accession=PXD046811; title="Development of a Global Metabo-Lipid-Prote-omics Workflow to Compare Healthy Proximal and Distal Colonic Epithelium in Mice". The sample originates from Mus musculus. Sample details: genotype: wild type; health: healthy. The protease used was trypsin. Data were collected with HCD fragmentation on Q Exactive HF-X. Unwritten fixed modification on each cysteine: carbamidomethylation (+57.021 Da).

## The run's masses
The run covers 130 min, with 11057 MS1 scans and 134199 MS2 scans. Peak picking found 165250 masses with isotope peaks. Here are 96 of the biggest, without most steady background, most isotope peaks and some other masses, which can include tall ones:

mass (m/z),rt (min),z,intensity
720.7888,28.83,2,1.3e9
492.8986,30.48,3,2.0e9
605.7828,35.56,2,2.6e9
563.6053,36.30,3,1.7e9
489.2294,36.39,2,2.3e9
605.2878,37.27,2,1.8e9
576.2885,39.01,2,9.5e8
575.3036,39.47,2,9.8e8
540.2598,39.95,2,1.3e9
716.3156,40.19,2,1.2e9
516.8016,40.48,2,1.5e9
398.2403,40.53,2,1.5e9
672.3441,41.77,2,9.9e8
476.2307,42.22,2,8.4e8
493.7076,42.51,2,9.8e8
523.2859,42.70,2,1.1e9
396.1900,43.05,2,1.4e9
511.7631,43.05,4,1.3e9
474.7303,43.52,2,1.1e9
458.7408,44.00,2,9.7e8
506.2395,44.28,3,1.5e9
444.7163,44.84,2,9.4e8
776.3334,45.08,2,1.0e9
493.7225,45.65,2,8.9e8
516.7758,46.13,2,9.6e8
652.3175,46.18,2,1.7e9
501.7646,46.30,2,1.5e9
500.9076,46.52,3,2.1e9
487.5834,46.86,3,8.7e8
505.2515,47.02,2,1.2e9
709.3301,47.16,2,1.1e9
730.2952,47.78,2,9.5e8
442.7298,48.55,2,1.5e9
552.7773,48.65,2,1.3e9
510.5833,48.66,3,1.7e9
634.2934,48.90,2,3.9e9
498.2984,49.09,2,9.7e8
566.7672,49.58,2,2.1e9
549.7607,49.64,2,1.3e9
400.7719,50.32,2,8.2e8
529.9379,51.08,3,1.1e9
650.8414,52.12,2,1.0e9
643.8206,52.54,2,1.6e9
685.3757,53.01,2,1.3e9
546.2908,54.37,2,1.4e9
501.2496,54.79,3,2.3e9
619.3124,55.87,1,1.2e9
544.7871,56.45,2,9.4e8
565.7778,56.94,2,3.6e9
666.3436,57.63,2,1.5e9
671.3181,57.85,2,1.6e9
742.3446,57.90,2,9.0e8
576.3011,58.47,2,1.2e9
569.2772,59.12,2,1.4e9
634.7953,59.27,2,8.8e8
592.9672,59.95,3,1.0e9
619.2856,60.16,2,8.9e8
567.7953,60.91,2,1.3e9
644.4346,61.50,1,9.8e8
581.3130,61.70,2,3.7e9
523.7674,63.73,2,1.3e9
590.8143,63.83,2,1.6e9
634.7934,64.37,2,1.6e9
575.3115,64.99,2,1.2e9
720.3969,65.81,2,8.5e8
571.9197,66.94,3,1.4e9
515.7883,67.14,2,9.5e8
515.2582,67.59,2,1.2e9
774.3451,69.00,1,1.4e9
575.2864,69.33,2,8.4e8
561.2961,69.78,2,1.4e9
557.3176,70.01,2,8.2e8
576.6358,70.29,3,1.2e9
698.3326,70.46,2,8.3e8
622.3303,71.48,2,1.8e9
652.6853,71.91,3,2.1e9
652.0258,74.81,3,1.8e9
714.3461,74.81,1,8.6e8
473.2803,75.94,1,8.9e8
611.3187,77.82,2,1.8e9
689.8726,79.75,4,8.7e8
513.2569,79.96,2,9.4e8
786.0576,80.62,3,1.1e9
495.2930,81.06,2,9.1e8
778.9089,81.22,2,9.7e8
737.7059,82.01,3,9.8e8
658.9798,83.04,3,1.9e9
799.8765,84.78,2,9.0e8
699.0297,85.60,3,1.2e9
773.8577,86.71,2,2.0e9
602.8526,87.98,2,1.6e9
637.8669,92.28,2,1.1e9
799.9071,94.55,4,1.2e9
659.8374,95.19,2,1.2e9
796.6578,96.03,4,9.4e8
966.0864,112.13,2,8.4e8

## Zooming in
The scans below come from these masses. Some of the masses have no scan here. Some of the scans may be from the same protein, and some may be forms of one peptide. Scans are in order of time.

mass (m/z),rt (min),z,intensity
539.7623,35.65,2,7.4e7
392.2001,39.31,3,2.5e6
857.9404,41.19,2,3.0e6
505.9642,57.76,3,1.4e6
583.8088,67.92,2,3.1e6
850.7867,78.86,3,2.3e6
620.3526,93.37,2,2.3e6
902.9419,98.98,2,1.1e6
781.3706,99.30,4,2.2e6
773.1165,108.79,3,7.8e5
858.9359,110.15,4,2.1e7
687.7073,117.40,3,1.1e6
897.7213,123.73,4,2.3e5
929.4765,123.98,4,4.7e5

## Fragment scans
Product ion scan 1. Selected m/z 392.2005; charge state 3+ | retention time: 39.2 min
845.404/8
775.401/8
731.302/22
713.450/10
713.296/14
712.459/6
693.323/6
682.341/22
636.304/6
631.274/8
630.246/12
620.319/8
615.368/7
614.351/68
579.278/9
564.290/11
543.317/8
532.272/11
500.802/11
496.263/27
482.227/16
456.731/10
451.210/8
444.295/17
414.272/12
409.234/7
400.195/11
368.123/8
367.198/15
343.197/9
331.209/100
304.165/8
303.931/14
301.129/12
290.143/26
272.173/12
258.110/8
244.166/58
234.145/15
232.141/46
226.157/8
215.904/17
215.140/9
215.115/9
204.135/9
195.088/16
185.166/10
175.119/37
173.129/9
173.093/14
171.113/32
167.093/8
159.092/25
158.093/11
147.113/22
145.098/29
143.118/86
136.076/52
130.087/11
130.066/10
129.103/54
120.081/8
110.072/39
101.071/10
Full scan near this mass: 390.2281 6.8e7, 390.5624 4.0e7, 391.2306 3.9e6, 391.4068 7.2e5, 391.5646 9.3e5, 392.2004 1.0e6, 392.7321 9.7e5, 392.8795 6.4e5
Plausible peptides: {"VYHDDTLVGR": "high, 99%"}
Source protein: NHS-like protein 3 (Nhsl3, A2A7S8)
Interpreted peaks: 331.21: y3, 136.08: Y immonium, 232.14: y2, 110.07: H immonium, 175.12: y1, 731.30: b6, 444.30: y4, 713.30: b6-H2O, 400.20: b3, 158.09: y1-NH3, 456.73: y8^2+, 215.12: y2-NH3, 368.12: internal HDD, 775.40: y7

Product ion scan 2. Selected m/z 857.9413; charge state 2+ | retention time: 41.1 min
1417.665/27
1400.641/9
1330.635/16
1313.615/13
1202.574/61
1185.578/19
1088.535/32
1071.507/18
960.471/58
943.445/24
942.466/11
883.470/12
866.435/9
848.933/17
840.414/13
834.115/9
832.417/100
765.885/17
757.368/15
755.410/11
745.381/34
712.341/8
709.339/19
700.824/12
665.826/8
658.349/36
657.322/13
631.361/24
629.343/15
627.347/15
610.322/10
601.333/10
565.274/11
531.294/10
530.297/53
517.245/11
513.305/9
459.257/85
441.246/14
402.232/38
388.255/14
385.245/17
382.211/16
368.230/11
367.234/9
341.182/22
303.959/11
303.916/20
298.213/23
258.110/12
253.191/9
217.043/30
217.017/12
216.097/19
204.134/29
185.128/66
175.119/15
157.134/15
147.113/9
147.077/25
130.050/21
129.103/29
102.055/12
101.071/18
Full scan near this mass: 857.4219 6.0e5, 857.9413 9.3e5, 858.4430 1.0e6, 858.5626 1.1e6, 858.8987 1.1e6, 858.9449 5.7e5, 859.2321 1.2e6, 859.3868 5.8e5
Plausible peptides: {"LALSQNQQSSGAAGPTGK": "high, 99%"}
Source protein: Luc7-like protein 3 (Luc7l3, Q5SUF2)
Interpreted peaks: 832.42: y10, 459.26: y5, 185.13: b2, 1202.57: y13, 960.47: y11, 530.30: y6, 402.23: y4, 658.35: y8, 745.38: y9, 1088.54: y12, 129.10: y1-H2O, 204.13: y2, 1417.67: y15, 943.45: y11-NH3, 298.21: b3, 216.10: internal SQ, 1185.58: b12, 709.34: y15^2+, 101.07: Q immonium, 1071.51: y12-NH3, 765.89: y16^2+, 385.25: b4, 848.93: p-H2O^2+, 1330.64: y14, 627.35: b6, 757.37: y16-NH3^2+, 157.13: a2, 441.25: y5-H2O, 1313.62: y14-NH3, 883.47: b8, 700.82: y15-NH3^2+, 755.41: b7, 942.47: y11-H2O, 601.33: y7, 610.32: b6-NH3, 513.31: b5, 1400.64: y15-NH3, 367.23: b4-H2O, 147.11: y1, 866.44: b8-NH3, 665.83: y14^2+

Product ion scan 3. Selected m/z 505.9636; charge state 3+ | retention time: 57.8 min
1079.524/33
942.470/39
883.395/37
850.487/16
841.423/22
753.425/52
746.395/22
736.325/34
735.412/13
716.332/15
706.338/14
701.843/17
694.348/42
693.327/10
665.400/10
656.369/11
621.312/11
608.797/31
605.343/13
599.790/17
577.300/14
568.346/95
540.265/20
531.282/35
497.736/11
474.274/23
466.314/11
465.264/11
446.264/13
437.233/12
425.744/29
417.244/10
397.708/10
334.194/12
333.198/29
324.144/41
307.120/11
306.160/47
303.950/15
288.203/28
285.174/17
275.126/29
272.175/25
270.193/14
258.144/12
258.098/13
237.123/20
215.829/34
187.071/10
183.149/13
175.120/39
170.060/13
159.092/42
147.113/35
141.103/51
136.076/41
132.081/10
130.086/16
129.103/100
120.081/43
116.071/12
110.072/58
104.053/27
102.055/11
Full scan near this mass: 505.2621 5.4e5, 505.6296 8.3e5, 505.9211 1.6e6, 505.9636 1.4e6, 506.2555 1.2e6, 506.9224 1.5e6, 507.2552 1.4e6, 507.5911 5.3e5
Plausible peptides: {"KPSVGVPPPSPSLPR with an M+1 precursor": "high, 99%"}
Source protein: NHS-like protein 3 (Nhsl3, A2A7S8)
Interpreted peaks: 568.35: b6, 753.43: y7, 175.12: y1, 333.20: b7^2+, 425.74: y8^2+, 272.18: y2, 474.27: y9^2+, 285.17: y5^2+, 850.49: y8, 735.41: y7-H2O, 465.26: b10-NH3^2+, 656.37: y6, 665.40: b7

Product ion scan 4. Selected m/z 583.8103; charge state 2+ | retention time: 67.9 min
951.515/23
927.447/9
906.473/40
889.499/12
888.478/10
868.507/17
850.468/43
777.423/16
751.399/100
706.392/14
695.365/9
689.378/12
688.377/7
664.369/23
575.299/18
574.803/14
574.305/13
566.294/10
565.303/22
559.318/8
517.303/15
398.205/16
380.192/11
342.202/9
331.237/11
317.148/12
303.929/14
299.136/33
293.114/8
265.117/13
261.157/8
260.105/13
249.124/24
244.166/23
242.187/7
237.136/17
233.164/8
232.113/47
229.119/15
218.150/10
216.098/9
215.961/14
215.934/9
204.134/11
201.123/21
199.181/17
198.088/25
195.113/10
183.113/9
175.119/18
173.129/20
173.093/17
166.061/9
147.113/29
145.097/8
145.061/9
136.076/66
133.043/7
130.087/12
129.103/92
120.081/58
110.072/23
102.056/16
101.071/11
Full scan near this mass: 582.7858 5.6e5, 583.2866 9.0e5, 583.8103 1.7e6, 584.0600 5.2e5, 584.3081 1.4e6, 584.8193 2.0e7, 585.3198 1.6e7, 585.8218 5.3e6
Plausible peptides: {"GSATVSFGELAK": "fairly high, 90%"}
Source protein: Arginine-hydroxylase NDUFAF5, mitochondrial (Ndufaf5, A2APY7)
Interpreted peaks: 751.40: y7, 129.10: y1-H2O, 120.08: F immonium, 850.47: y8, 299.14: b4-H2O, 147.11: y1, 198.09: b3-H2O, 664.37: y6, 951.52: y9, 201.12: y2-NH3, 575.30: p-NH3^2+, 102.06: E immonium, 398.21: b5-H2O, 517.30: y5, 574.80: p-H2O^2+, 130.09: y1-NH3, 317.15: b4, 331.24: y3, 218.15: y2, 145.06: b2, 216.10: b3

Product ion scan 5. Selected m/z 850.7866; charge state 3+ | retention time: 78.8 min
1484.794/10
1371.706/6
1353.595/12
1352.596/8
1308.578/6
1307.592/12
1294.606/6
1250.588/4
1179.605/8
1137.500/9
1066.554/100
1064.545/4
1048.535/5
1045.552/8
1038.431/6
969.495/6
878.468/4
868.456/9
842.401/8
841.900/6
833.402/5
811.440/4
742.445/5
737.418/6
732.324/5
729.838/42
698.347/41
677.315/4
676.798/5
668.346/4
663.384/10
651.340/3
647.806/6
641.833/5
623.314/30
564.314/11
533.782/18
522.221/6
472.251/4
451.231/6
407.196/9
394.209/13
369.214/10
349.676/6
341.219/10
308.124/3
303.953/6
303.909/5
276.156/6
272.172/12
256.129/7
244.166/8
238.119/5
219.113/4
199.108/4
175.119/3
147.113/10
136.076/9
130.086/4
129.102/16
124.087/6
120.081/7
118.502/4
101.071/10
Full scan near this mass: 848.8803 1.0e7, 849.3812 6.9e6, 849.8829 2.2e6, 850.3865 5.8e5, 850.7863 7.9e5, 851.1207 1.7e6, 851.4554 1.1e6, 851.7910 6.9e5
Plausible peptides: {"LKASSLAASESPASALPTGIPEAEPR": "fairly high, 90%"}
Source protein: NHS-like protein 3 (Nhsl3, A2A7S8)
Interpreted peaks: 1066.55: y10, 698.35: y6, 533.78: y10^2+, 272.17: y2, 1484.79: b16, 369.21: internal SALP, 868.46: y8, 1179.61: b25-H2O^2+, 1045.55: b11, 256.13: internal SPA, 969.50: y9, 349.68: y6^2+, 1371.71: b15, 1048.54: y10-H2O, 238.12: internal SPA-H2O, 742.45: b8, 641.83: b14-H2O^2+, 472.25: y4, 175.12: y1

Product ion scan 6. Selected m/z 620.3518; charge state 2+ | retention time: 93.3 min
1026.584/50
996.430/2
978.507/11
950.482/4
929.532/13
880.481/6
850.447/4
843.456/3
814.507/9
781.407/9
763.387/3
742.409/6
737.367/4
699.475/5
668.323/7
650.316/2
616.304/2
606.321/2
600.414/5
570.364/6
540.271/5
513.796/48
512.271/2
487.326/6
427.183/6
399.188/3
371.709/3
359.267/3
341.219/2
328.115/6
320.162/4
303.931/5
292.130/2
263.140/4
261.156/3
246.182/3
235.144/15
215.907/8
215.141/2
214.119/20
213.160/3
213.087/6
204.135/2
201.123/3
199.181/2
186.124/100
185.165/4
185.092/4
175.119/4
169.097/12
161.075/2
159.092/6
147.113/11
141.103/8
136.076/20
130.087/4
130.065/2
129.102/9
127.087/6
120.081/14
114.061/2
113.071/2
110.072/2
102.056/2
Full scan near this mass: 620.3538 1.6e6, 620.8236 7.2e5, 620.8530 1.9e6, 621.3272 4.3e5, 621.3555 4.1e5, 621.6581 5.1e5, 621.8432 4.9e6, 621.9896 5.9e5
Plausible peptides: {"NVPDDVLQLVK": "high, 99%"}
Source protein: Dipeptidase 1 (Dpep1, P31428)
Interpreted peaks: 186.12: a2, 1026.58: y9, 513.80: y9^2+, 214.12: b2, 929.53: y8, 147.11: y1, 129.10: y1-H2O, 814.51: y7, 668.32: internal PDDVLQ, 213.09: internal PD, 427.18: internal VPDD, 328.12: internal PDD, 487.33: y4, 600.41: y5, 540.27: internal PDDVL, 699.48: y6, 130.09: y1-NH3, 185.09: internal PD-CO, 185.17: internal VL-CO, 246.18: y2, 213.16: internal VL, 359.27: y3, 341.22: internal VLQ

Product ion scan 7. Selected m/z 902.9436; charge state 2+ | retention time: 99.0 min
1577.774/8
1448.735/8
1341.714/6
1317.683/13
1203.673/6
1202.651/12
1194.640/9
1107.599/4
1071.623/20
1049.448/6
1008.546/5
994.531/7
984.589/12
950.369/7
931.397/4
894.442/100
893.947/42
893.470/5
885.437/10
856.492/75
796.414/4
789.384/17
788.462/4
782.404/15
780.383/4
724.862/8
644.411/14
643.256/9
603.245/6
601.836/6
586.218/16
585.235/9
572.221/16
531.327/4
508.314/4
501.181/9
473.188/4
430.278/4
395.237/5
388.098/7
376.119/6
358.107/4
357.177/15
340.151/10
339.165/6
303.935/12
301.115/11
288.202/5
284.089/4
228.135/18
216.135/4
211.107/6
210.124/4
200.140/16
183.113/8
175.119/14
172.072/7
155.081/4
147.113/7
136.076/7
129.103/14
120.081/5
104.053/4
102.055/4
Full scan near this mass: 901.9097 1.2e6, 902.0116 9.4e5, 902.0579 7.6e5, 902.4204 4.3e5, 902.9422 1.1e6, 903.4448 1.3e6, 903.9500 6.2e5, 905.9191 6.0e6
Plausible peptides: {"GNEYFSIDNSGLIFTK": "high, 99%"}
Source protein: Cadherin-5 (Cdh5, P55284)
Interpreted peaks: 129.10: y1-H2O, 301.12: b3, 1194.64: y11, 994.53: y9, 136.08: Y immonium, 172.07: b2, 147.11: y1, 1341.71: y12, 120.08: F immonium, 102.06: E immonium, 284.09: b3-NH3, 508.31: y4, 1107.60: y10

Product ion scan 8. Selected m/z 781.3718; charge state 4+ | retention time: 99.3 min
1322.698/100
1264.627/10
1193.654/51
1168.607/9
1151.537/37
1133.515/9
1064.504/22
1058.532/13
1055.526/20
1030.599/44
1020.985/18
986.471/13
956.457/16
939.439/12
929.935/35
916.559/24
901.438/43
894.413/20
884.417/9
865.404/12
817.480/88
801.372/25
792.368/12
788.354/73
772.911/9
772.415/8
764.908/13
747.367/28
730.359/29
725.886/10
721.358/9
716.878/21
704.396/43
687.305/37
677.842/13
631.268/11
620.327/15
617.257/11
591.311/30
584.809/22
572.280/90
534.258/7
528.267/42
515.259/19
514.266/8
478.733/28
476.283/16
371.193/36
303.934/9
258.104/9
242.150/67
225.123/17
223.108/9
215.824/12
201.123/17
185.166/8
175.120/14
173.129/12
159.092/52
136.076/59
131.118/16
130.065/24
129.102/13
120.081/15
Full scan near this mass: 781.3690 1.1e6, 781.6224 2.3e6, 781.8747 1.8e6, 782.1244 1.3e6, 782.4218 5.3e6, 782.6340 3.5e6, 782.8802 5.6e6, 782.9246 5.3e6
Plausible peptides: {"LLHHNDPEVLADSCWAISYLTDGPNER": "high, 99%"}
Source protein: Importin subunit alpha-1 (Kpna2, P52293)
Interpreted peaks: 572.28: y5, 788.35: y7, 136.08: Y immonium, 159.09: W immonium, 901.44: y8, 528.27: b9^2+, 1151.54: y10, 687.31: y6, 929.94: b16^2+, 730.36: b6, 478.73: b8^2+, 801.37: b14^2+, 584.81: b10^2+, 1064.50: y9, 894.41: b15^2+, 1055.53: b9, 515.26: y4, 1020.99: b18-H2O^2+, 201.12: internal IS, 956.46: b8, 620.33: b11^2+, 175.12: y1, 986.47: b17^2+, 677.84: b12^2+, 939.44: b8-NH3, 173.13: internal IS-CO, 792.37: b14-H2O^2+, 1264.63: y11, 721.36: b13^2+, 1133.52: y10-H2O, 884.42: y8-NH3, 1168.61: b10

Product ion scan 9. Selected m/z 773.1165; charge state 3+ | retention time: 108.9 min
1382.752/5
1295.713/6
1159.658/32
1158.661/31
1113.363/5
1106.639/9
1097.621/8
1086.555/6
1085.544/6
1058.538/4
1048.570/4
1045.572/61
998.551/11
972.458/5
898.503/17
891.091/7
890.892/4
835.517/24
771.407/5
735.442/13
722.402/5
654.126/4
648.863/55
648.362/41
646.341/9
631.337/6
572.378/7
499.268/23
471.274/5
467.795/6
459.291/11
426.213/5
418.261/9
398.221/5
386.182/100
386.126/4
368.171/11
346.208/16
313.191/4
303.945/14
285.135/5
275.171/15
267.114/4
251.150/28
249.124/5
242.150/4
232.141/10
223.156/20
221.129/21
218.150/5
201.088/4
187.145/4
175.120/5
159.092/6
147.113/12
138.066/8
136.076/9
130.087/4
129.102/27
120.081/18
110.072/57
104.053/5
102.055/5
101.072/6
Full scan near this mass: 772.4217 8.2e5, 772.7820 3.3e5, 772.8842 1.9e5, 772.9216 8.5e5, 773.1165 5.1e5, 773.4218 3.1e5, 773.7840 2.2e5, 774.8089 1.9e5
Plausible peptides: {"KLAQTLDLDVLGDVPLHLSIR with an M+1 precursor": "medium, 80%"}
Source protein: Iron-sulfur cluster transfer protein NUBPL (Nubpl, Q9CWD8), if the peptide is right
Interpreted peaks: 110.07: H immonium, 1158.66: p^2+, 835.52: y7, 998.55: b9, 1106.64: y10, 418.26: y7^2+, 1097.62: b10, 101.07: Q immonium, 467.80: y8^2+, 1382.75: b13, 175.12: y1, 313.19: y5^2+

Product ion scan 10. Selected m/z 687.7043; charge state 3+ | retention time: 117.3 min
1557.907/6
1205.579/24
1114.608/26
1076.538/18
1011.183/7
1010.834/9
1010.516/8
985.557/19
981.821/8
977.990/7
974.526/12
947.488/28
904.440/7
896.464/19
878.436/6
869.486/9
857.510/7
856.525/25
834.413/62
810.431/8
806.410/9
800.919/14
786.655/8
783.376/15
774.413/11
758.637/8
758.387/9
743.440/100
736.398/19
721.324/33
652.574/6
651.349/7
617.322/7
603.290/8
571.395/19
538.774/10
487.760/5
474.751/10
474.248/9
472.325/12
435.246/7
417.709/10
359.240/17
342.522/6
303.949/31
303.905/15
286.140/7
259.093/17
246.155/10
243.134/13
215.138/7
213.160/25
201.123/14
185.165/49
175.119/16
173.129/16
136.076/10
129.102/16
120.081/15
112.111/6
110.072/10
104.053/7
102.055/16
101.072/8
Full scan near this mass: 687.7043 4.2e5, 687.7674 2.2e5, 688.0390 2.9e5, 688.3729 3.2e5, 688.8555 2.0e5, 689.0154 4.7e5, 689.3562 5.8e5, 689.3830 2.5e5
Plausible peptides: {"RQESGYLIEEIGDVLLAR": "high, 99%"}
Source protein: Rho guanine nucleotide exchange factor 1 (Arhgef1, Q61210)
Interpreted peaks: 743.44: y7, 834.41: b7, 185.17: internal VL-CO, 721.32: b6, 947.49: b8, 1114.61: y10, 856.53: y8, 213.16: internal VL, 1205.58: b10, 571.40: y5, 985.56: y9, 1076.54: b9, 259.09: internal EE, 359.24: y3, 102.06: E immonium, 175.12: y1, 243.13: internal IE, 472.33: y4, 136.08: Y immonium, 246.16: y2, 417.71: b7^2+, 538.77: b9^2+, 474.75: b8^2+ iso1, 474.25: b8^2+, 806.41: a7, 603.29: b10^2+, 101.07: Q immonium, 215.14: internal IE-CO, 286.14: internal IGD

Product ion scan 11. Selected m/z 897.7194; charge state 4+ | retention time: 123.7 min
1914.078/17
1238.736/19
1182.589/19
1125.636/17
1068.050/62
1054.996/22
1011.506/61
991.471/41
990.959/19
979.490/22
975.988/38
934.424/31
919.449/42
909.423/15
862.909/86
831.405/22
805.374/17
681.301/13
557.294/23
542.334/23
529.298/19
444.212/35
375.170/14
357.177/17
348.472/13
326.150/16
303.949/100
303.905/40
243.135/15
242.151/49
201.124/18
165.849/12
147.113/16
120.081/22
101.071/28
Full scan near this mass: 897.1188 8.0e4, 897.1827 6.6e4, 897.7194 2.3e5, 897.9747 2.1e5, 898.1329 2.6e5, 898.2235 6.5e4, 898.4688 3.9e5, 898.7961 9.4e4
Plausible peptides: {"IQVLTDKIDVLLQQIEELGSEGKVEEAQGM(ox)MK": "low, 50%", "IQVLTDKIDVLLQQIEELGSEGKVEEAQGMM(ox)K": "very low, 35%"}
These differ only in where the modification sits.
Source protein: Luc7-like protein 3 (Luc7l3, Q5SUF2)
Interpreted peaks (best match): 242.15: b2, 934.42: y17^2+, 101.07: Q immonium, 1055.00: y19^2+, 1238.74: b11, 990.96: y18^2+, 805.37: y15^2+, 1125.64: b10, 147.11: y1, 681.30: y6

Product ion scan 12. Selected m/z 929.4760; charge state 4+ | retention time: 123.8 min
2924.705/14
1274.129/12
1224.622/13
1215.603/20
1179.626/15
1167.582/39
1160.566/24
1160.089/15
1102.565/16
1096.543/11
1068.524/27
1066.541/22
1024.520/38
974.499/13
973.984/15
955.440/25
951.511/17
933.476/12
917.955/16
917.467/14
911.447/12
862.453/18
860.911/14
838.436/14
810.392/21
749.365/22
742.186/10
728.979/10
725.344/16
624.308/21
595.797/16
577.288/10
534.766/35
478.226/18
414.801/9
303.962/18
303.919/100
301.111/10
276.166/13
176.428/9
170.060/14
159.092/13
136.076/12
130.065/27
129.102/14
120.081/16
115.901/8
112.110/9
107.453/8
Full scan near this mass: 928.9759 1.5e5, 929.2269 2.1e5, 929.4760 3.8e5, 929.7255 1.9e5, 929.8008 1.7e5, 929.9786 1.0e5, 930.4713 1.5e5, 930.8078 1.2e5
Plausible peptides: {"QLNHFWEIVVQDGVTLITKDEGPGSSITAEEATK with an M+2 precursor": "fairly high, 85%"}
Source protein: X-ray repair cross-complementing protein 5 (Xrcc5, P27641)
Interpreted peaks: 1167.58: b9, 1024.52: y20^2+, 534.77: b8^2+, 1068.52: b8, 955.44: b7, 749.37: y7, 624.31: y13^2+, 810.39: y16^2+, 1215.60: y24-NH3^2+, 862.45: y8, 478.23: b7^2+, 1102.57: y22^2+, 595.80: y12^2+, 120.08: F immonium, 1160.09: y23^2+, 973.98: y19^2+, 129.10: y1-H2O, 860.91: y17^2+, 917.47: y18^2+, 1224.62: b21-H2O^2+, 159.09: W immonium, 577.29: y5, 301.11: internal QDG

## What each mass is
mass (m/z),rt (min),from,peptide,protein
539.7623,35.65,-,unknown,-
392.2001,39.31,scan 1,VYHDDTLVGR,Nhsl3
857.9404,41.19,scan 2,LALSQNQQSSGAAGPTGK,Luc7l3
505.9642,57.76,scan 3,KPSVGVPPPSPSLPR with an M+1 precursor,Nhsl3
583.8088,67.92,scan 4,GSATVSFGELAK,Ndufaf5
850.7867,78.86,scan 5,LKASSLAASESPASALPTGIPEAEPR,Nhsl3
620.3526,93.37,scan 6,NVPDDVLQLVK,Dpep1
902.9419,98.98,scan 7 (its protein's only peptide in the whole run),GNEYFSIDNSGLIFTK,Cdh5 (rests on one peptide)
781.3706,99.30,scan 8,LLHHNDPEVLADSCWAISYLTDGPNER,Kpna2
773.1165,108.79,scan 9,KLAQTLDLDVLGDVPLHLSIR with an M+1 precursor (uncertain),"Nubpl, if the peptide is right"
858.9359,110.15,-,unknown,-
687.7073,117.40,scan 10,RQESGYLIEEIGDVLLAR,Arhgef1
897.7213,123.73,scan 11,IQVLTDKIDVLLQQIEELGSEGKVEEAQGM(ox)MK (site uncertain),Luc7l3
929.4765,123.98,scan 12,QLNHFWEIVVQDGVTLITKDEGPGSSITAEEATK with an M+2 precursor,Xrcc5

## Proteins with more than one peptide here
- Scans 1, 3 and 5: 3 peptides of NHS-like protein 3 (Nhsl3, A2A7S8). These scans cover residues 238-247, 857-882 and 950-964 of its 1013 residues.
- Scans 2 and 11: 2 peptides of Luc7-like protein 3 (Luc7l3, Q5SUF2). These scans cover residues 107-124 and 129-160 of its 432 residues.